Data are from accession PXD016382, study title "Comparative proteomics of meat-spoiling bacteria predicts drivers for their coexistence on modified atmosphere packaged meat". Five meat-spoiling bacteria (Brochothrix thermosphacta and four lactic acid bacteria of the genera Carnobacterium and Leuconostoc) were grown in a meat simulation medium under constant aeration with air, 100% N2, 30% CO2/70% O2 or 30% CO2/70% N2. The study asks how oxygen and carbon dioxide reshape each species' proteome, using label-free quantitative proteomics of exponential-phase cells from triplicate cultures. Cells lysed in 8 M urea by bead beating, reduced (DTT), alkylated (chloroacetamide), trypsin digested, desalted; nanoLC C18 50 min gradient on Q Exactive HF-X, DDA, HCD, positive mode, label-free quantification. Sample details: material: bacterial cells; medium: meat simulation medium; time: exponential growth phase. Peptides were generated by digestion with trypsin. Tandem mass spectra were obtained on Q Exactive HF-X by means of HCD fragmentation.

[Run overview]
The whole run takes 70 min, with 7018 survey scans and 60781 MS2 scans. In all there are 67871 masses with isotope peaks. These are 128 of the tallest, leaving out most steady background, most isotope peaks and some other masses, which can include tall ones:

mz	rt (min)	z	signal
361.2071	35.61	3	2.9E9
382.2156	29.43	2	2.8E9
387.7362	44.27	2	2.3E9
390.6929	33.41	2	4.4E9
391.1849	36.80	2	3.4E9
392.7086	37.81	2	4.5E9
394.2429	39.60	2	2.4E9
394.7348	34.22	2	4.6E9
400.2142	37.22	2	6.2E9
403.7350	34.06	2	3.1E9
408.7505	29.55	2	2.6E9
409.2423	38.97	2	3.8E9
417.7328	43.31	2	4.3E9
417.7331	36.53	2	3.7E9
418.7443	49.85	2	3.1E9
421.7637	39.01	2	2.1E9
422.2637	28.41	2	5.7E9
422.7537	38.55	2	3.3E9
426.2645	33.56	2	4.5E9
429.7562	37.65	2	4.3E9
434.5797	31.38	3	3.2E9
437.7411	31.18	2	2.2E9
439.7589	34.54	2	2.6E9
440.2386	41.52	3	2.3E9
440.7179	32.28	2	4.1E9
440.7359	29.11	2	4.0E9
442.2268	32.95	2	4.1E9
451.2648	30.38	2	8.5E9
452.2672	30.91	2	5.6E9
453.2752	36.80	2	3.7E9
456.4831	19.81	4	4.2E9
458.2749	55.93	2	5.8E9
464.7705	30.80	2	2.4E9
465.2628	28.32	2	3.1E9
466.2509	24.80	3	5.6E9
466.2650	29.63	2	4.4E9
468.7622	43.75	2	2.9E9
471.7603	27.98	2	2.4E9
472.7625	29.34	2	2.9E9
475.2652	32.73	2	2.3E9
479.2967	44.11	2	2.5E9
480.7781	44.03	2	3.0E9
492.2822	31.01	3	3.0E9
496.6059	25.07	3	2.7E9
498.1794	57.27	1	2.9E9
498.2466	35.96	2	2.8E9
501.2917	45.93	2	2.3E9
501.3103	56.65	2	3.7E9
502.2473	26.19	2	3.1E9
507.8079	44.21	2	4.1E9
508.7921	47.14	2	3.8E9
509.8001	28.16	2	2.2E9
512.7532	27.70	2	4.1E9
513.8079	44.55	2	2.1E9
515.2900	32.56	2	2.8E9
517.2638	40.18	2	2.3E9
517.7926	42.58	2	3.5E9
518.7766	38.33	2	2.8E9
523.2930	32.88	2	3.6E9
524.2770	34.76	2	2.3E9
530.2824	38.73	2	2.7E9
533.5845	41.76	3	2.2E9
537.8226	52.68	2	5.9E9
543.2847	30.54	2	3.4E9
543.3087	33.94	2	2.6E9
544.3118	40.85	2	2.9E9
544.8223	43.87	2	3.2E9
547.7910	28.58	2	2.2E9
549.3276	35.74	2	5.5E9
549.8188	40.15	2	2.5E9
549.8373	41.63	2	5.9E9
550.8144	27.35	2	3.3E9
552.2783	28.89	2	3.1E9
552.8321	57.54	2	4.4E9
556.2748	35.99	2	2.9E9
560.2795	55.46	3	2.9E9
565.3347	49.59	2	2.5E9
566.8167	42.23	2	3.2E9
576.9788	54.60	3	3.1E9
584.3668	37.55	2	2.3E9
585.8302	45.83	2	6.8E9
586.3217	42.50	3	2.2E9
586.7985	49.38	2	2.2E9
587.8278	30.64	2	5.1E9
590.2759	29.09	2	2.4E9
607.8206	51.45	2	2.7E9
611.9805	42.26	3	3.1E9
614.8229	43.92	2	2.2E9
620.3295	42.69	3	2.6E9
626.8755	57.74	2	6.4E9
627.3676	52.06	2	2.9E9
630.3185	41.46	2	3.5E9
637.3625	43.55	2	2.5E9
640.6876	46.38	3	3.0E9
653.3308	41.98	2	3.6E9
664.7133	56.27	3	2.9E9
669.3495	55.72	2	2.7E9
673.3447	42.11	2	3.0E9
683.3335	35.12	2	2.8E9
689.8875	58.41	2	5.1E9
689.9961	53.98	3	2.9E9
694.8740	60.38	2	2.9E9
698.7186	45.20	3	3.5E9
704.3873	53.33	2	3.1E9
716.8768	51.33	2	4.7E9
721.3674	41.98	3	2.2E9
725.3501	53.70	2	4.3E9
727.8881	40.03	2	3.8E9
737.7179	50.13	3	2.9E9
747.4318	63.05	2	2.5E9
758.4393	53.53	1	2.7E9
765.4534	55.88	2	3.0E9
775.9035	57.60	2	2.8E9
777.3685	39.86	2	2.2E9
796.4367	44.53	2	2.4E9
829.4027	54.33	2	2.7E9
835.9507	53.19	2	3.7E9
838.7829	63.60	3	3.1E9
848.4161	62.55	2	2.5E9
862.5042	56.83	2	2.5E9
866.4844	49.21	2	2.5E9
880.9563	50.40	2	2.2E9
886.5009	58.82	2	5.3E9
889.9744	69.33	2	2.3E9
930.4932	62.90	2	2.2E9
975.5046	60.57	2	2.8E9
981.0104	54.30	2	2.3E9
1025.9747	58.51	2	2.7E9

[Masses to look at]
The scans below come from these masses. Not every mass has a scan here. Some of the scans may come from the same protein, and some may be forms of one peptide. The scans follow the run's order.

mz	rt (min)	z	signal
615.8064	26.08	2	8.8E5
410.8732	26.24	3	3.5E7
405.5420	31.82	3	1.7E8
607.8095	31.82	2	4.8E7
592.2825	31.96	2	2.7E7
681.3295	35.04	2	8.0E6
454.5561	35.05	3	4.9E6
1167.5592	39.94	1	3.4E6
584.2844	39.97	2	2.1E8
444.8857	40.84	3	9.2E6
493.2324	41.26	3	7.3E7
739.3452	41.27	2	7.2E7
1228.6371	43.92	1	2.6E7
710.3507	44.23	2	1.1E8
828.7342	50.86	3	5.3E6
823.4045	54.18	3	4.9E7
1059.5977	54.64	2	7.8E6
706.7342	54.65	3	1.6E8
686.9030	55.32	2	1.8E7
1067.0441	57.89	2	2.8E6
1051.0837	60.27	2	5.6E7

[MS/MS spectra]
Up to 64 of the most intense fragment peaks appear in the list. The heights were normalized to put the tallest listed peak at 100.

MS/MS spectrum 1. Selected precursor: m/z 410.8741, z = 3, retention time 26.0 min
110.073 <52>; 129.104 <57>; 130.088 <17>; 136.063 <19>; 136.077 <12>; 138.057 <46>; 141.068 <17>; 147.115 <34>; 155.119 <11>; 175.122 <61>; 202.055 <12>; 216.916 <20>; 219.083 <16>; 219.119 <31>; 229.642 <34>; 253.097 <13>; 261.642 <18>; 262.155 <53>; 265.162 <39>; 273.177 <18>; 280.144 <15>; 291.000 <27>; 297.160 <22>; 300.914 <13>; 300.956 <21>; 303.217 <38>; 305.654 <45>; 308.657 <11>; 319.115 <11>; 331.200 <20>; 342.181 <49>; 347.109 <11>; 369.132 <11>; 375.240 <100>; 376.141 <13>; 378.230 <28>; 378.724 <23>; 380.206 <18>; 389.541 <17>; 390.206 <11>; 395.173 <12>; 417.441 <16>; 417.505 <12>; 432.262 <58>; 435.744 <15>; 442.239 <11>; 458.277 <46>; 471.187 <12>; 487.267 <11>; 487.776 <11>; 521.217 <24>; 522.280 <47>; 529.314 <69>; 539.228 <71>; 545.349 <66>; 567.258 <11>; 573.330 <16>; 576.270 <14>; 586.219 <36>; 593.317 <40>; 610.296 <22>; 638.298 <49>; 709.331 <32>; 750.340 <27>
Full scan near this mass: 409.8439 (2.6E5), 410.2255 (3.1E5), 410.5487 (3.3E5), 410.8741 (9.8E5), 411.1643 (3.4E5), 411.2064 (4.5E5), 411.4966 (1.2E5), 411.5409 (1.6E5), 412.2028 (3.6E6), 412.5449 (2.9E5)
Assigned peaks:
175.122: y1 +R
262.155: y2 +S
375.240: y3 +I
522.280: y4 +M[Oxidation]
261.642: y4++
593.317: y5 +A
297.160: y5++
280.144: b3 +AAH
395.173: b4 +D
539.228: b6 +SG
638.298: b7 +V
709.331: b8 +A
458.277: y4-CH4SO
229.642: y4-CH4SO++
529.314: y5-CH4SO
265.162: y5-CH4SO++
521.217: b6-H2O
389.541: precursor-CH4SO+++
110.073: imm H
Sequence: AAHDSGVAM[Oxidation]ISR (prob. 99%)

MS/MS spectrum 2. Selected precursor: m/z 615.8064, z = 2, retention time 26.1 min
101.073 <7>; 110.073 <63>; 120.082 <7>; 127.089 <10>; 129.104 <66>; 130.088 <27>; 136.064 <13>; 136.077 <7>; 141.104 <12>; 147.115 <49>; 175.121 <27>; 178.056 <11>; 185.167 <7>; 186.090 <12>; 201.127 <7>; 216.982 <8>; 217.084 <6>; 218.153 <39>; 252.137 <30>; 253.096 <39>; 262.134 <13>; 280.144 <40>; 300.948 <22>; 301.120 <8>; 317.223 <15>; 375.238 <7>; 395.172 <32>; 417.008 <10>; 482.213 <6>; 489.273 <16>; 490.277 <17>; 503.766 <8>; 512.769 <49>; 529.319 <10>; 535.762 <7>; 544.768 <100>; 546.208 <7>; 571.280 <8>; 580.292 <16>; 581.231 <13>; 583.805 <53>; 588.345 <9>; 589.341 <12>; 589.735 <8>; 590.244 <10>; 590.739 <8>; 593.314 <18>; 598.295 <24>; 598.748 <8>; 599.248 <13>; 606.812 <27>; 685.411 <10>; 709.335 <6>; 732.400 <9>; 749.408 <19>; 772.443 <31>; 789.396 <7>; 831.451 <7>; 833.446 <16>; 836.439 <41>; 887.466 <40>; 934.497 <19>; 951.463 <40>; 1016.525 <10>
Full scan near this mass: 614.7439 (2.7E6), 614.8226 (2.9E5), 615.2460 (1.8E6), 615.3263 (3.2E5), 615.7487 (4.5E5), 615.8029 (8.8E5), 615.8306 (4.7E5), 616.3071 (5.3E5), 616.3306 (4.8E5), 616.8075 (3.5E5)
Same neutral mass as scan 1, at another charge and at about the same time. Shared peaks include scan 1's b3, b4, b8, y1, y3 and y5.
Assigned peaks:
175.121: y1 +R
375.238: y3 +IS
593.314: y5 +AM[Oxidation]
749.408: y7 +GV
836.439: y8 +S
951.463: y9 +D
544.768: y10++ +H
580.292: y11++ +A
280.144: b3 +AAH
395.172: b4 +D
709.335: b8
529.319: y5-CH4SO
685.411: y7-CH4SO
772.443: y8-CH4SO
887.466: y9-CH4SO
512.769: y10-CH4SO++
535.762: y10-H2O++
571.280: y11-H2O++
262.134: b3-H2O
583.805: precursor-CH4SO++
110.073: imm H
Sequence: AAHDSGVAM[Oxidation]ISR (prob. 99%)

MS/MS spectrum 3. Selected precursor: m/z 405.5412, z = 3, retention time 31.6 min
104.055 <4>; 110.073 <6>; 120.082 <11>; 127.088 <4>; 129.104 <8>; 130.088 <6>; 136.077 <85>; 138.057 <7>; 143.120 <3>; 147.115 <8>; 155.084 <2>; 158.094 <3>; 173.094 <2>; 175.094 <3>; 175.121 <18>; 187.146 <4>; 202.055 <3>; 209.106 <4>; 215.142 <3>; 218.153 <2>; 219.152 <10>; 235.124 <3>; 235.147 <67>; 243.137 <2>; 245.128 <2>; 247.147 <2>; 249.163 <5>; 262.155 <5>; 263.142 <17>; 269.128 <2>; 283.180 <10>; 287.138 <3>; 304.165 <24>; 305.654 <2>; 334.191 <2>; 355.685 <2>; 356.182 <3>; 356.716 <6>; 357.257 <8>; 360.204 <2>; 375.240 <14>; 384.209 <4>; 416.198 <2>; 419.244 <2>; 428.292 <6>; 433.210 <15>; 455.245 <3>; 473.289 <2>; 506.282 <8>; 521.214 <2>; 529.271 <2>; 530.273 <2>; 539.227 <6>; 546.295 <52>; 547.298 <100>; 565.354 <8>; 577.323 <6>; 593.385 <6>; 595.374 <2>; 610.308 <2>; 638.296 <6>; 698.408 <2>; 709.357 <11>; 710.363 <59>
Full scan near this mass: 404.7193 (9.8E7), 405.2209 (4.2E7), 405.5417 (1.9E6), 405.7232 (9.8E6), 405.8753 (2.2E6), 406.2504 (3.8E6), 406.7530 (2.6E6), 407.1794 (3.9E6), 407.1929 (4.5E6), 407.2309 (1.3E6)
Relative to scan 2, this peptide measures about 16.00 Da lighter. Recurring here: scan 2's y1 and y3. Shifted by that mass: that scan's y5 to 577.323.
Assigned peaks:
175.121: y1 +R
262.155: y2 +S
375.240: y3 +I
506.282: y4 +M
577.323: y5 +A
539.227: b6
638.296: b7 +V
158.094: y1-NH3
245.128: y2-NH3
521.214: b6-H2O
104.055: imm M
110.073: imm H
Sequence: AAHDSGVAMISR (prob. 90%)

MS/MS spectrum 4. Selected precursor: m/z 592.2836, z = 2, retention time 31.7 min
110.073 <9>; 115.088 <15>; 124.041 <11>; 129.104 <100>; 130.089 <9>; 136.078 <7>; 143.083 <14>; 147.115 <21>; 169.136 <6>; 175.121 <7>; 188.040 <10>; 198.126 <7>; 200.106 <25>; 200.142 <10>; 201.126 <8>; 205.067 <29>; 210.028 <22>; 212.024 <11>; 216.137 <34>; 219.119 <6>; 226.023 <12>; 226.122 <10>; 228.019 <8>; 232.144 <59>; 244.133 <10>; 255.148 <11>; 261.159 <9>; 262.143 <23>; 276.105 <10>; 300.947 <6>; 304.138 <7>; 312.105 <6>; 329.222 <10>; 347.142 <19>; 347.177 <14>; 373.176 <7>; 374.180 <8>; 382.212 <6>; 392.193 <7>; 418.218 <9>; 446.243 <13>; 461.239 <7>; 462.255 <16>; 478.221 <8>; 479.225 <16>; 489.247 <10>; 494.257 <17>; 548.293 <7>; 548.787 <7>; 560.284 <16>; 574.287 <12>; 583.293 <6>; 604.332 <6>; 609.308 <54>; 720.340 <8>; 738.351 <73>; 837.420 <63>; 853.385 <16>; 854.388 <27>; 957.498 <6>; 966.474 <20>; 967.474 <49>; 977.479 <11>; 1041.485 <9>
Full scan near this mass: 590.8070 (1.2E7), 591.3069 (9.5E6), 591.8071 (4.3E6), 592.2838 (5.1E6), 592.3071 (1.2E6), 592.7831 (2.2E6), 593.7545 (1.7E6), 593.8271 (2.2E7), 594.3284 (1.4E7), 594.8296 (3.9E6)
Assigned peaks:
175.121: y1 +R
232.144: y2 +G
446.243: y4 +VD
609.308: y5 +Y
738.351: y6 +E
837.420: y7 +V
1041.485: y9 +GM[Oxidation]
143.083: b2 +AA
200.106: b3 +G
347.142: b4 +M[Oxidation]
720.340: y6-H2O
977.479: y9-CH4SO
382.212: b5-CH4SO
115.088: a2
560.284: precursor-CH4SO++
276.105: int(AGM[Oxidation])
304.138: int(GM[Oxidation]V)
136.078: imm Y
Sequence: AAGM[Oxidation]VEYVDGR (prob. 99%)

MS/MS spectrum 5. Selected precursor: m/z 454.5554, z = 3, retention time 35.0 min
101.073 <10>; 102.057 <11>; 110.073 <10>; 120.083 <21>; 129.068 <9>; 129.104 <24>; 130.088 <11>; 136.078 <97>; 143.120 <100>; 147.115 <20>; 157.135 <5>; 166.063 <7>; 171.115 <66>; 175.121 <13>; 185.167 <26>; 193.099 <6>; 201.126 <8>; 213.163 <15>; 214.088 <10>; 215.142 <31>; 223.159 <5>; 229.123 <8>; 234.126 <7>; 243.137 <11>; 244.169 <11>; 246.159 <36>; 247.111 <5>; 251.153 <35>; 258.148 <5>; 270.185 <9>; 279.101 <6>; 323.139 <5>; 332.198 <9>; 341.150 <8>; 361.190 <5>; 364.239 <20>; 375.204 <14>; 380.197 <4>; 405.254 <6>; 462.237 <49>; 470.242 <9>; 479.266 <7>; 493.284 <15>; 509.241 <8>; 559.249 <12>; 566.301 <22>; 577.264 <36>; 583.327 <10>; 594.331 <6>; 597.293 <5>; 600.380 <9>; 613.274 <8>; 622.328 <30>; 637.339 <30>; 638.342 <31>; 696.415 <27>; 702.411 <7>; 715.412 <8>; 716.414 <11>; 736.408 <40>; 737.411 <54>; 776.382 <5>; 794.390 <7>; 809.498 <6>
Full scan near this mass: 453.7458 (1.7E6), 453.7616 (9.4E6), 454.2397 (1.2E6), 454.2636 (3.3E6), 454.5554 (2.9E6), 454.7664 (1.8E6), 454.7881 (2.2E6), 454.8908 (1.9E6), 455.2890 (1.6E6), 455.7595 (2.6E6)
Assigned peaks:
175.121: y1 +R
246.159: y2 +A
375.204: y3 +E
462.237: y4 +S
577.264: y5 +D
251.153: b2 +IH
364.239: b3 +I
493.284: b4 +E
622.328: b5 +E
223.159: a2
594.331: a5
380.197: int(HIE)
509.241: int(HIEE)
102.057: imm E
110.073: imm H
136.078: imm Y
Sequence: IHIEEYDSEAR (prob. 99%)

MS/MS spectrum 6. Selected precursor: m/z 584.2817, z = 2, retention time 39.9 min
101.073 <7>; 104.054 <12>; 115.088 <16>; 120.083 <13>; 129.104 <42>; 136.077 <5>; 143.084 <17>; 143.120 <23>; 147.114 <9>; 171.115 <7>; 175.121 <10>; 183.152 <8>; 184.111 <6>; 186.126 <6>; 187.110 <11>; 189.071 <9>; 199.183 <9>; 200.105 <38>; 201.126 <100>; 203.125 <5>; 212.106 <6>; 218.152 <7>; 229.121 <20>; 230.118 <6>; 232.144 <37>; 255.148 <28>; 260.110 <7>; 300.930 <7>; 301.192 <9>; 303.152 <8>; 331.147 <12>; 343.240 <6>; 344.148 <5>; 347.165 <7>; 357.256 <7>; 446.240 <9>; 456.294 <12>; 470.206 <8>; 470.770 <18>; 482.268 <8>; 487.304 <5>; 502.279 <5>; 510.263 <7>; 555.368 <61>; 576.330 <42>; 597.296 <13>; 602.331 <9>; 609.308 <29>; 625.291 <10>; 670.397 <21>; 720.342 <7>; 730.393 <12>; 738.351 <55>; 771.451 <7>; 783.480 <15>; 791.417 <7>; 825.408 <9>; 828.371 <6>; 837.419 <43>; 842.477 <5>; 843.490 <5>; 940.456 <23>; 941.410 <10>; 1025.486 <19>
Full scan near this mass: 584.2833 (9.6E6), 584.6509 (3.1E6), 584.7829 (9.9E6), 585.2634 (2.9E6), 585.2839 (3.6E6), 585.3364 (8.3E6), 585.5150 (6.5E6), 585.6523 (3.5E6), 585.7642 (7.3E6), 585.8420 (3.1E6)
Relative to scan 4, the neutral mass is about 16.00 Da lighter. The peaks in common include scan 4's b2, b3, y1, y2, y4, y5, y6 and y7. Shifted by that mass: scan 4's b4 to 331.147, y9 to 1025.486.
Assigned peaks:
175.121: y1 +R
232.144: y2 +G
446.240: y4 +VD
609.308: y5 +Y
738.351: y6 +E
837.419: y7 +V
1025.486: y9 +GM
143.084: b2 +AA
200.105: b3 +G
331.147: b4 +M
720.342: y6-H2O
115.088: a2
303.152: a4
260.110: int(AGM)
104.054: imm M
136.077: imm Y
Sequence: AAGMVEYVDGR (prob. 99%)

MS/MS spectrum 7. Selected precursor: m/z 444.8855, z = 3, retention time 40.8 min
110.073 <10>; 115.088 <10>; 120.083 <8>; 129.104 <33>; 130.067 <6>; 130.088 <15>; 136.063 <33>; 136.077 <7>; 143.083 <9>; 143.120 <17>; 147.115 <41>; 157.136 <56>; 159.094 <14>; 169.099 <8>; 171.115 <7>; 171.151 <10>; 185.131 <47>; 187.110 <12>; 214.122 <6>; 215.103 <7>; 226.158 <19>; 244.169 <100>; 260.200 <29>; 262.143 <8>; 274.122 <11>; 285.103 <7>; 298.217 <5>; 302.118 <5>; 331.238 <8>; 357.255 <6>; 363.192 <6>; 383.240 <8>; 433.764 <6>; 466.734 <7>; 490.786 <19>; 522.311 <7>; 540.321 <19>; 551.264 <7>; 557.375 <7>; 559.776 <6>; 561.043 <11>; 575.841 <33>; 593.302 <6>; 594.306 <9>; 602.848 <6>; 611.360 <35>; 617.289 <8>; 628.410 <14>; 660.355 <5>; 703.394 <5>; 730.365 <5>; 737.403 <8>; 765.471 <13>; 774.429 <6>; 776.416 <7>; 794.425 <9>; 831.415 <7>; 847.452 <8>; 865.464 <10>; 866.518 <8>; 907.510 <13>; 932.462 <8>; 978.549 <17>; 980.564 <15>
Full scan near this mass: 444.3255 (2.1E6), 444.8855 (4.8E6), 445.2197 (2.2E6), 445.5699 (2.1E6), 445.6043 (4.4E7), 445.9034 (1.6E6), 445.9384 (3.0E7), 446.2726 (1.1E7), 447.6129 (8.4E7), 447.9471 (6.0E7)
Assigned peaks:
147.115: y1 +K
262.143: y2 +D
363.192: y3 +T
593.302: y5 +MV
730.365: y6 +H
831.415: y7 +T
932.462: y8 +T
466.734: y8++
559.776: y9++ +W
617.289: y10++ +D
215.103: b2 +VD
129.104: y1-H2O
130.088: y1-NH3
551.264: y9-NH3++
187.110: a2
110.073: imm H
159.094: imm W
Sequence: VDWTTHMVTDK (prob. 99%)
Looks chimeric with: IAAVNTHASLLPK, 3+, precursor 445.60. Ions: b2 185.131, y2 244.169, y3 357.255, y5 557.375, y6 628.410, y7 765.471, b9 865.464, y8 866.518, b10 978.549, y9 980.564

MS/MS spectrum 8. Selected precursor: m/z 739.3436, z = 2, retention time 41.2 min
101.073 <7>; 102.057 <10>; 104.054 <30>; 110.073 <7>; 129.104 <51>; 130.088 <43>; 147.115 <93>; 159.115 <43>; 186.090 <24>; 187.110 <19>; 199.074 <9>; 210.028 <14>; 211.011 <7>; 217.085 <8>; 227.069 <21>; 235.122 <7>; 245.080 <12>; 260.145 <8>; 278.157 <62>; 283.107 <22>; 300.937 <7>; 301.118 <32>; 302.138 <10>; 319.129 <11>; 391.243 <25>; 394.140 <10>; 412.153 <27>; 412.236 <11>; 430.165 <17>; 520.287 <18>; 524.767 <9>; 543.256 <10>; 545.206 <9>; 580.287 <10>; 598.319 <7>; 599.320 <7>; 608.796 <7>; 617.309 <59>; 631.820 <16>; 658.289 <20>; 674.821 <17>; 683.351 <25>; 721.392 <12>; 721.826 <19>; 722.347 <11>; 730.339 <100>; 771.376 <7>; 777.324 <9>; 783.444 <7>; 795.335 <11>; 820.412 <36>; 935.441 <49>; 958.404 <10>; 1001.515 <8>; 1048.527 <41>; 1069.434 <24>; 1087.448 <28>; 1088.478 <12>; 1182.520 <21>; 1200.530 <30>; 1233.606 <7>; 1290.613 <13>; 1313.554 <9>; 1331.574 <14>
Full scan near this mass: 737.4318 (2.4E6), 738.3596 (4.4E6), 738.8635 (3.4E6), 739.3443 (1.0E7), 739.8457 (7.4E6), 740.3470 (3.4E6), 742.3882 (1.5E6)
Assigned peaks:
147.115: y1 +K
278.157: y2 +M
391.243: y3 +L
520.287: y4 +E
683.351: y5 +Y
820.412: y6 +H
935.441: y7 +D
1048.527: y8 +L
524.767: y8++
1233.606: y10 +GQ
617.309: y10++
674.821: y11++ +D
245.080: b2 +ED
430.165: b4 +GQ
795.335: b7 +LDH
958.404: b8 +Y
1087.448: b9 +E
1200.530: b10 +L
1331.574: b11 +M
129.104: y1-H2O
130.088: y1-NH3
260.145: y2-H2O
580.287: y9-NH3++
608.796: y10-NH3++
227.069: b2-H2O
412.153: b4-H2O
777.324: b7-H2O
1069.434: b9-H2O
1182.520: b10-H2O
1313.554: b11-H2O
102.057: a1
217.085: a2
730.339: precursor-H2O++
186.090: int(GQ)
301.118: int(DGQ)
545.206: int(DHYE)
101.073: imm Q
104.054: imm M
110.073: imm H
Sequence: EDGQLDHYELMK (prob. 99%)

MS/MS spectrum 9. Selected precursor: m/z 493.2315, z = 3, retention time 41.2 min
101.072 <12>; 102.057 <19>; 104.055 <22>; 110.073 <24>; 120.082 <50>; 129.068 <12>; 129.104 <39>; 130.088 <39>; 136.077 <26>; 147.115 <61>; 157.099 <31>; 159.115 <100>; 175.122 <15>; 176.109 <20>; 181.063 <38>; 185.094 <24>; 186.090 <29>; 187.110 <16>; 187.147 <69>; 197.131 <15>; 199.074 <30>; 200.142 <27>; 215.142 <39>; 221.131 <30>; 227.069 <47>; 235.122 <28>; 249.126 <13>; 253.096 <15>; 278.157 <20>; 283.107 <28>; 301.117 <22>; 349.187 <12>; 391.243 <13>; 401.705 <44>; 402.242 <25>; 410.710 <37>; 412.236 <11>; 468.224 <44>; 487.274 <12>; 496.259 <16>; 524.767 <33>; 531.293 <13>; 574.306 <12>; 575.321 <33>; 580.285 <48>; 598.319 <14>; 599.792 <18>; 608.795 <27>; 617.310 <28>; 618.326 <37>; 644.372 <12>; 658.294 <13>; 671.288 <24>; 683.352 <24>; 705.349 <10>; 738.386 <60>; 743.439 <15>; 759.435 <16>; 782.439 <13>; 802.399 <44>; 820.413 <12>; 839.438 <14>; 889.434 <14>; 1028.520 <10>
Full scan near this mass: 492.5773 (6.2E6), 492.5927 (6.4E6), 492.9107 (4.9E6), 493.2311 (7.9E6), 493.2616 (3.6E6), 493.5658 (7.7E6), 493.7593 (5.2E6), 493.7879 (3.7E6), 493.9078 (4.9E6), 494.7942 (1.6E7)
The same neutral mass as scan 8, in a different charge state and at about the same time. The peaks in common include scan 8's y1, y2, y3, y5, y6, y8++ and y10++.
Assigned peaks:
147.115: y1 +K
278.157: y2 +M
391.243: y3 +L
683.352: y5 +YE
820.413: y6 +H
410.710: y6++
468.224: y7++ +D
524.767: y8++ +L
617.310: y10++ +GQ
129.104: y1-H2O
130.088: y1-NH3
802.399: y6-H2O
401.705: y6-H2O++
580.285: y9-NH3++
608.795: y10-NH3++
227.069: b2-H2O
102.057: a1
301.117: int(DGQ)
101.072: imm Q
104.055: imm M
110.073: imm H
136.077: imm Y
Sequence: EDGQLDHYELMK (prob. 99%)

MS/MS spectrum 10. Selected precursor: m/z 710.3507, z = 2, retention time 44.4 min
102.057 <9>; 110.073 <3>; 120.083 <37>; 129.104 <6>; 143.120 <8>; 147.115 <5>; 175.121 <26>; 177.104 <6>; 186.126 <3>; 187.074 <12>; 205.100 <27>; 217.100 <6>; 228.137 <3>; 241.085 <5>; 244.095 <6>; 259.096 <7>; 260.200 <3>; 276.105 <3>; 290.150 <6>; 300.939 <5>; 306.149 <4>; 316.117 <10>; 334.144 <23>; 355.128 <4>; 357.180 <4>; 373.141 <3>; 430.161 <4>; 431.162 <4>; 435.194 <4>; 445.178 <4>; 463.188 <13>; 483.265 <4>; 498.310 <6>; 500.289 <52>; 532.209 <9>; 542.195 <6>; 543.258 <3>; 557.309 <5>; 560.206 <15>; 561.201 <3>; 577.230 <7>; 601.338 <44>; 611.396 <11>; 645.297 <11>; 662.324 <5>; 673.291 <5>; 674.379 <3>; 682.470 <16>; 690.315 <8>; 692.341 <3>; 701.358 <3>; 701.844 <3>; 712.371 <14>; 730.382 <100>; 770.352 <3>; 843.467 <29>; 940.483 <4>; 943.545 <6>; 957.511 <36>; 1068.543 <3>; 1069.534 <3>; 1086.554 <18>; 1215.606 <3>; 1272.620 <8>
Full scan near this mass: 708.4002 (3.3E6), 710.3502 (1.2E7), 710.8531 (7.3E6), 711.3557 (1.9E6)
Assigned peaks:
175.121: y1 +R
290.150: y2 +D
500.289: y4 +PI
601.338: y5 +T
730.382: y6 +E
843.467: y7 +I
957.511: y8 +N
1086.554: y9 +E
1215.606: y10 +E
1272.620: y11 +G
205.100: b2 +FG
334.144: b3 +E
463.188: b4 +E
577.230: b5 +N
690.315: b6 +I
483.265: y4-NH3
712.371: y6-H2O
357.180: y6-NH3++
940.483: y8-NH3
1068.543: y9-H2O
1069.534: y9-NH3
445.178: b4-H2O
560.206: b5-NH3
673.291: b6-NH3
177.104: a2
306.149: a3
435.194: a4
662.324: a6
187.074: int(GE)
228.137: int(NI)
241.085: int(EE-H2O)
244.095: int(EN)
259.096: int(EE)
316.117: int(GEE)
355.128: int(EEN-H2O)
373.141: int(EEN)
430.161: int(GEEN)
102.057: imm E
120.083: imm F
Sequence: FGEENIETPIDR (prob. 99%)

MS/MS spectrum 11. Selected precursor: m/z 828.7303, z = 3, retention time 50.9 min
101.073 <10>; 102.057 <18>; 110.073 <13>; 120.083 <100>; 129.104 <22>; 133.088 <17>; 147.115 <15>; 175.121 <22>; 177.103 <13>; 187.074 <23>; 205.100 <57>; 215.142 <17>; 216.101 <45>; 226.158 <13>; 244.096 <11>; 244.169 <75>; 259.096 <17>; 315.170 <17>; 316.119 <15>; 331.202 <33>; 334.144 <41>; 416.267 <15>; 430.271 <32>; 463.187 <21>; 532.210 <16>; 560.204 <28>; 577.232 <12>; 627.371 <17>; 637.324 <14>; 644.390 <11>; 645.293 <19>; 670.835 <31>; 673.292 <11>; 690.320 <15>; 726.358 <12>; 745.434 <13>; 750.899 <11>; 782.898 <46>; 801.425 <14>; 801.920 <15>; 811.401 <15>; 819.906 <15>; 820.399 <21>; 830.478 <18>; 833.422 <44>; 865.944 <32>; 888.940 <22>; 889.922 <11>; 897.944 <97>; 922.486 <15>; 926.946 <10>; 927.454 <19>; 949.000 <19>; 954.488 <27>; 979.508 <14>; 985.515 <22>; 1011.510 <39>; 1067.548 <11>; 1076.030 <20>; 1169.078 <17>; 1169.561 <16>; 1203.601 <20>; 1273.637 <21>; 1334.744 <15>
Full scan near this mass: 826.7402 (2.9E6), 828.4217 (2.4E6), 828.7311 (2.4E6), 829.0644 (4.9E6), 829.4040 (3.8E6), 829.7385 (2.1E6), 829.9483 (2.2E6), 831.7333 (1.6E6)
Compared with scan 10, this peptide measures about 1064.48 Da heavier. Shared peaks include that scan's b2, b3, b4, b5 and b6.
Assigned peaks:
147.115: y1 +K
244.169: y2 +P
331.202: y3 +S
430.271: y4 +V
782.898: y13++
833.422: y14++ +T
897.944: y15++ +E
954.488: y16++ +I
1011.510: y17++ +N
1076.030: y18++ +E
205.100: b2 +FG
334.144: b3 +E
463.187: b4 +E
577.232: b5 +N
690.320: b6 +I
129.104: y1-H2O
226.158: y2-H2O
750.899: y13-CH4SO++
801.425: y14-CH4SO++
865.944: y15-CH4SO++
888.940: y15-H2O++
922.486: y16-CH4SO++
979.508: y17-CH4SO++
560.204: b5-NH3
673.292: b6-NH3
177.103: a2
187.074: int(GE)
216.101: int(EN-CO)
244.096: int(EN)
259.096: int(EE)
316.119: int(GEE)
102.057: imm E
120.083: imm F
801.920: y14-CH4SO++ iso1
Sequence: FGEENIETPIDRIDYM[Oxidation]DVSPK (prob. 90%)

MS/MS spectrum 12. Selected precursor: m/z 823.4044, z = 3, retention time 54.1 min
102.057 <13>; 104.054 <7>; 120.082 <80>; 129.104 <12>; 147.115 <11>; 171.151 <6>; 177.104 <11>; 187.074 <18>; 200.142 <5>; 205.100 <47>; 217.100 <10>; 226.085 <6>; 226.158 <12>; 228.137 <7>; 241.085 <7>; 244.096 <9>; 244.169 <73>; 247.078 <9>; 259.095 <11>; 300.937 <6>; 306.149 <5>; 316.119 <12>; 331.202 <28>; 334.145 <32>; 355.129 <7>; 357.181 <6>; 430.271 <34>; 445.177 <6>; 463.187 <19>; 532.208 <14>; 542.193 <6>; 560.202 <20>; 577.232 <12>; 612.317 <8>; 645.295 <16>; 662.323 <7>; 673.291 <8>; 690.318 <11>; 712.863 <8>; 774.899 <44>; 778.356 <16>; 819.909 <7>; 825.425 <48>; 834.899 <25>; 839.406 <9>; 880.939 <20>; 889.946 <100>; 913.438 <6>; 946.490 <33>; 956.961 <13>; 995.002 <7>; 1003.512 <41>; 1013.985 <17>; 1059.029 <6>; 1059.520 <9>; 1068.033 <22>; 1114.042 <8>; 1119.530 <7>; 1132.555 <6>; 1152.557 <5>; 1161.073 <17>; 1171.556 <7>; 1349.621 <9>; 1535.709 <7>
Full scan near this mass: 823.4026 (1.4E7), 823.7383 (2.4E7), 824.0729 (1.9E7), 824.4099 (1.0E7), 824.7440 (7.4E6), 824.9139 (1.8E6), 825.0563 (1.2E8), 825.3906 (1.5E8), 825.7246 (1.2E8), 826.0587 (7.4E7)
Relative to scan 11, the neutral mass is about 15.98 Da lighter. The peaks in common include scan 11's b3, b4, b5, b6, y1, y2, y3 and y4. Moved by the same mass, divided by the ion's charge: scan 11's y13++ to 774.899, y14++ to 825.425, y15++ to 889.946, y16++ to 946.490, y17++ to 1003.512.
Assigned peaks:
147.115: y1 +K
244.169: y2 +P
331.202: y3 +S
430.271: y4 +V
839.406: y7 +YMD
612.317: y10++ +RID
774.899: y13++ +PID
825.425: y14++ +T
889.946: y15++ +E
946.490: y16++ +I
1003.512: y17++ +N
1068.033: y18++ +E
1132.555: y19++ +E
1161.073: y20++ +G
205.100: b2 +FG
334.145: b3 +E
463.187: b4 +E
577.232: b5 +N
690.318: b6 +I
129.104: y1-H2O
226.158: y2-H2O
880.939: y15-H2O++
995.002: y17-NH3++
1059.029: y18-H2O++
1059.520: y18-NH3++
1152.557: y20-NH3++
445.177: b4-H2O
560.202: b5-NH3
673.291: b6-NH3
177.104: a2
306.149: a3
662.323: a6
187.074: int(GE)
200.142: int(NI-CO)
226.085: int(EN-H2O)
228.137: int(NI)
241.085: int(EE-H2O)
244.096: int(EN)
247.078: int(MD)
259.095: int(EE)
316.119: int(GEE)
357.181: int(ENI)
102.057: imm E
104.054: imm M
120.082: imm F
Sequence: FGEENIETPIDRIDYMDVSPK (prob. 99%)

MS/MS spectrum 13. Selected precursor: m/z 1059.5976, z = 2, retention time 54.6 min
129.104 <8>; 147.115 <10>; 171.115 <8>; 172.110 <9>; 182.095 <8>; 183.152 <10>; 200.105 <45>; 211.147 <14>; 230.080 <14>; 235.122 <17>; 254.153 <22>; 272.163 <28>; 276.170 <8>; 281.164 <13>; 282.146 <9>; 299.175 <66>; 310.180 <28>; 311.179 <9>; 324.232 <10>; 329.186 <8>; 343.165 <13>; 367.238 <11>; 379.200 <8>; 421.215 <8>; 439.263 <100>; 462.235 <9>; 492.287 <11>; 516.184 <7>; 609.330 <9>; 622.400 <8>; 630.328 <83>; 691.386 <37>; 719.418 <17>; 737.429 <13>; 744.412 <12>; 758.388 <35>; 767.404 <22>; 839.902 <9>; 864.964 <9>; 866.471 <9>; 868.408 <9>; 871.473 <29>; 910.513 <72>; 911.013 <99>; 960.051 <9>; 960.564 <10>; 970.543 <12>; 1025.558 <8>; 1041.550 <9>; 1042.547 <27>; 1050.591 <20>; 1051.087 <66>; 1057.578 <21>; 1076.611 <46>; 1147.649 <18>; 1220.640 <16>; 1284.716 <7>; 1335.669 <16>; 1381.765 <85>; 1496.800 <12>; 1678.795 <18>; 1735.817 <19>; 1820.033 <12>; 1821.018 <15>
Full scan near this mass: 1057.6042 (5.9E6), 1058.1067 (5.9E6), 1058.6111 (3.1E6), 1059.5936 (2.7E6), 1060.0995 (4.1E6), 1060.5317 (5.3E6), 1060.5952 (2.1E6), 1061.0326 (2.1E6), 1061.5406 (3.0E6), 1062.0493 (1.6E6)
Assigned peaks:
147.115: y1 +K
310.180: y2 +Y
609.330: y5 +GIE
767.404: y7 +GT
866.471: y8 +V
1076.611: y10 +PL
1147.649: y11 +A
1284.716: y12 +H
1381.765: y13 +P
691.386: y13++
1496.800: y14 +D
1820.033: y17 +PLL
910.513: y17++
960.051: y18++ +V
200.105: b2 +QA
299.175: b3 +V
622.400: b6 +PLL
737.429: b7 +D
129.104: y1-H2O
421.215: y3-H2O
182.095: b2-H2O
281.164: b3-H2O
282.146: b3-NH3
379.200: b4-NH3
492.287: b5-NH3
719.418: b7-H2O
1025.558: b10-NH3
172.110: a2
1050.591: precursor-H2O++
1051.087: precursor-NH3++
183.152: int(PL-CO)
211.147: int(PL)
235.122: int(PH)
324.232: int(PLL)
329.186: int(GTGI)
367.238: int(PLVG)
439.263: int(PLLD)
911.013: y17++ iso1
Sequence: QAVPLLDPHAPLVGTGIEYK (prob. 99%)
Looks chimeric with: GITLGPDMDYSVIQPAGETR, 2+, precursor 1060.53. Ions: b2 171.115, b3 272.163, y2 276.170, y4 462.235, y6 630.328, y7 758.388, y8 871.473, y9 970.543, y10 1057.578, y11 1220.640, y12 1335.669, y15 1678.795, y16 1735.817

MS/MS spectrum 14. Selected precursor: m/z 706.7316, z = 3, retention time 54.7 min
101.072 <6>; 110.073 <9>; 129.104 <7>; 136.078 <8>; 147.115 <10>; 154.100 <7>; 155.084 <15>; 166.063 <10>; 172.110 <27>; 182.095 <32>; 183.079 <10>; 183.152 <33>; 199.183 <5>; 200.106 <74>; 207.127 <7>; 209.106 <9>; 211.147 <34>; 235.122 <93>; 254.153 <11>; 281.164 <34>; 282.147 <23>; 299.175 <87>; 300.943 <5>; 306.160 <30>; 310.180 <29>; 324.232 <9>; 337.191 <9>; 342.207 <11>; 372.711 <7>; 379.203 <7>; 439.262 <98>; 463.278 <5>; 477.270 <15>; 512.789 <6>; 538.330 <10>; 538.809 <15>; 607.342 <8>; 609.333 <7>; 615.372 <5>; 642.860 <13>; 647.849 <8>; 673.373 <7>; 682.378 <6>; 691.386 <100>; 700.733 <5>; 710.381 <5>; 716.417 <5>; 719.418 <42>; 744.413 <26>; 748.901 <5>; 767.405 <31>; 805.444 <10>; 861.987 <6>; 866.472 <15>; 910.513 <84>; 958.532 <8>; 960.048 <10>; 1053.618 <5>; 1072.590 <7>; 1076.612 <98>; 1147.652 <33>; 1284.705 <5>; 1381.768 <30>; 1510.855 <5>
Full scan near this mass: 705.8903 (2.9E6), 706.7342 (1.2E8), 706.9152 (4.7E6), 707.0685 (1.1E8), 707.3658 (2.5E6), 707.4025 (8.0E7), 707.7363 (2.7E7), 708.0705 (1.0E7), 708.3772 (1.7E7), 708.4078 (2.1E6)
The same neutral mass as scan 13, in a different charge state and at about the same time. The peaks in common include that scan's y8, y10, y11, y12, y13, y13++, y17++ and y18++.
Assigned peaks:
147.115: y1 +K
310.180: y2 +Y
609.333: y5 +GIE
710.381: y6 +T
767.405: y7 +G
866.472: y8 +V
1076.612: y10 +PL
538.809: y10++
1147.652: y11 +A
1284.705: y12 +H
642.860: y12++
1381.768: y13 +P
691.386: y13++
748.901: y14++ +D
805.444: y15++ +L
861.987: y16++ +L
910.513: y17++ +P
607.342: y17+++
960.048: y18++ +V
200.106: b2 +QA
299.175: b3 +V
129.104: y1-H2O
682.378: y13-H2O++
182.095: b2-H2O
183.079: b2-NH3
281.164: b3-H2O
282.147: b3-NH3
379.203: b4-NH3
719.418: b7-H2O
477.270: b9-H2O++
512.789: b10-H2O++
101.072: a1
172.110: a2
700.733: precursor-H2O+++
183.152: int(PL-CO)
207.127: int(PH-CO)
209.106: int(HA)
211.147: int(PL)
235.122: int(PH)
306.160: int(PHA)
324.232: int(PLL)
342.207: int(LLD)
439.262: int(PLLD)
615.372: int(PHAPLV)
673.373: int(PLLDPH)
110.073: imm H
136.078: imm Y
Sequence: QAVPLLDPHAPLVGTGIEYK (prob. 99%)

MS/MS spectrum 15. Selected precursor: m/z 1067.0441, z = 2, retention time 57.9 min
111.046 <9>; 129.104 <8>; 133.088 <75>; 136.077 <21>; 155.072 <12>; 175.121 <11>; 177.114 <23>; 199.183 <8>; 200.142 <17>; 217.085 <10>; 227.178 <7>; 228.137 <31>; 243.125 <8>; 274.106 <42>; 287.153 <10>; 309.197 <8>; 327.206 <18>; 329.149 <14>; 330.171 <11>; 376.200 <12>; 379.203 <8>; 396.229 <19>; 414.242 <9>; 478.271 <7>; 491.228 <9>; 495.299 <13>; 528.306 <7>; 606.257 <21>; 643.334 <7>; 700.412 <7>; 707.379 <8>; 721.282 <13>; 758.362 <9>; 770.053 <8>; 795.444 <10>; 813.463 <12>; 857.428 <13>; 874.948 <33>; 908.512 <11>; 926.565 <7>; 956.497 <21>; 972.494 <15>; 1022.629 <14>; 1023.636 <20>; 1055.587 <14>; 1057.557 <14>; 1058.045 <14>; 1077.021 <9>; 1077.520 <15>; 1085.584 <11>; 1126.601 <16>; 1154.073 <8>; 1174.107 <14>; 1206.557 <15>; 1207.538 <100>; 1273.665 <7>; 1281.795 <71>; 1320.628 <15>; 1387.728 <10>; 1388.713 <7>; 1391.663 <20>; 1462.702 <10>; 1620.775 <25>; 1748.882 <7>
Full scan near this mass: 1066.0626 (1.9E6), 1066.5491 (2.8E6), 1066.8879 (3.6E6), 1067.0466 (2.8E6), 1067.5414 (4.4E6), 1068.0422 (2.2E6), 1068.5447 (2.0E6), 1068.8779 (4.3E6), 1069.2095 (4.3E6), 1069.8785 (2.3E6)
Assigned peaks:
175.121: y1 +R
376.200: y3 +SN
491.228: y4 +D
606.257: y5 +D
721.282: y6 +N[Deamidated]
1207.538: y10
1320.628: y11 +I
1391.663: y12 +A
1462.702: y13 +A
1620.775: y15 +GT
228.137: b2 +QV
327.206: b3 +V
414.242: b4 +S
813.463: b9
309.197: b3-H2O
396.229: b4-H2O
495.299: b5-H2O
795.444: b9-H2O
200.142: a2
1058.045: precursor-H2O++
Sequence: QVVSVGTAAIPFLEN[Deamidated]DDSNR (prob. 98%)

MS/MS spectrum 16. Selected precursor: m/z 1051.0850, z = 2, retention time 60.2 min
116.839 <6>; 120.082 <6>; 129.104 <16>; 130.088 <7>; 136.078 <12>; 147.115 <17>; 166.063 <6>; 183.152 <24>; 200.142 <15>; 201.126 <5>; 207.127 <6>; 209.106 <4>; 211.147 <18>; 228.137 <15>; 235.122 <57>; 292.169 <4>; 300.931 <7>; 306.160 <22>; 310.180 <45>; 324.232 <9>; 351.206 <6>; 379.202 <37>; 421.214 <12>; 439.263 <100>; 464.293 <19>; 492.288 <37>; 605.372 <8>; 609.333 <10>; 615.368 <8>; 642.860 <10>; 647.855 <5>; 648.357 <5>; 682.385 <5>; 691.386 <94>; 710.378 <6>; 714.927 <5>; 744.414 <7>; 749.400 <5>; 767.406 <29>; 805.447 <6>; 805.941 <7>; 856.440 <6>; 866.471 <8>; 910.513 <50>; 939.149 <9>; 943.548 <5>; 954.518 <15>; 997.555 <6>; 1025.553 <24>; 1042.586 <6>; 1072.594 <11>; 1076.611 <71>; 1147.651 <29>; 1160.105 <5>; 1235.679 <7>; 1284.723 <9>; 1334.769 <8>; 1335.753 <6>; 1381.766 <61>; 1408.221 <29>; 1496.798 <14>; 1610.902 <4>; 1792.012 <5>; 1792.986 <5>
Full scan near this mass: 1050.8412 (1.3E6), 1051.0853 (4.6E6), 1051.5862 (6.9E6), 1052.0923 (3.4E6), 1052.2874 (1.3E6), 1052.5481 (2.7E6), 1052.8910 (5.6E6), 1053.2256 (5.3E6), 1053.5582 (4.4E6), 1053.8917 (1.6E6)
Compared with scan 14, this peptide measures about 17.02 Da lighter. The peaks in common include scan 14's y10, y11, y12, y12++, y13, y13++, y15++ and y17++.
Assigned peaks:
147.115: y1 +K
310.180: y2 +Y
609.333: y5 +GIE
710.378: y6 +T
767.406: y7 +G
866.471: y8 +V
1076.611: y10 +PL
1147.651: y11 +A
1284.723: y12 +H
642.860: y12++
1381.766: y13 +P
691.386: y13++
1496.798: y14 +D
805.447: y15++ +L
910.513: y17++ +PL
379.202: b4
492.288: b5 +L
605.372: b6 +L
954.518: b9 +DPH
1025.553: b10 +A
1334.769: b13 +PLV
129.104: y1-H2O
130.088: y1-NH3
292.169: y2-H2O
421.214: y3-H2O
682.385: y13-H2O++
351.206: a4
464.293: a5
997.555: a10
183.152: int(PL-CO)
207.127: int(PH-CO)
209.106: int(HA)
211.147: int(PL)
235.122: int(PH)
306.160: int(PHA)
324.232: int(PLL)
439.263: int(PLLD)
615.368: int(PHAPLV)
136.078: imm Y
805.941: y15++ iso1
Sequence: [Gln->pyro-Glu]-QAVPLLDPHAPLVGTGIEYK (prob. 99%)

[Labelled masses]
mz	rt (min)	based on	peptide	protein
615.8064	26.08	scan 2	AAHDSGVAM[Oxidation]ISR	rpoB
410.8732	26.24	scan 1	AAHDSGVAM[Oxidation]ISR	rpoB
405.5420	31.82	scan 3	AAHDSGVAMISR	rpoB
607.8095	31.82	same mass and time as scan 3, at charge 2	AAHDSGVAMISR	rpoB
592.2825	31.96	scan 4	AAGM[Oxidation]VEYVDGR	rpoB
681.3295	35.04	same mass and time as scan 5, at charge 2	IHIEEYDSEAR	rpoB
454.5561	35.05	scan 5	IHIEEYDSEAR	rpoB
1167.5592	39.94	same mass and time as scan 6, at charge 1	AAGMVEYVDGR	rpoB
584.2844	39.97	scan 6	AAGMVEYVDGR	rpoB
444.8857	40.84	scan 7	VDWTTHMVTDK	rpoB
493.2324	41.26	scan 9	EDGQLDHYELMK	rpoB
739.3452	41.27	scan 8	EDGQLDHYELMK	rpoB
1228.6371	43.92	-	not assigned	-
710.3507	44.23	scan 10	FGEENIETPIDR	rpoB
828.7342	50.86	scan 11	FGEENIETPIDRIDYM[Oxidation]DVSPK	rpoB
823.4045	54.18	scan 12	FGEENIETPIDRIDYMDVSPK	rpoB
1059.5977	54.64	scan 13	QAVPLLDPHAPLVGTGIEYK	rpoB
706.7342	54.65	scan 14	QAVPLLDPHAPLVGTGIEYK	rpoB
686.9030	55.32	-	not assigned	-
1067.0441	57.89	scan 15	QVVSVGTAAIPFLEN[Deamidated]DDSNR	rpoB
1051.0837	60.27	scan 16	[Gln->pyro-Glu]-QAVPLLDPHAPLVGTGIEYK	rpoB

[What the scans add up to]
- Scans 1, 2, 3, 4, 5, 6, 7, 8, 9, 10, 11, 12, 13, 14, 15 and 16: 9 peptides of DNA-directed RNA polymerase subunit beta (rpoB, A0AB35G0Y6). These scans cover residues 556-566, 602-642, 652-694, 701-712 and 788-798 of its 1204 residues.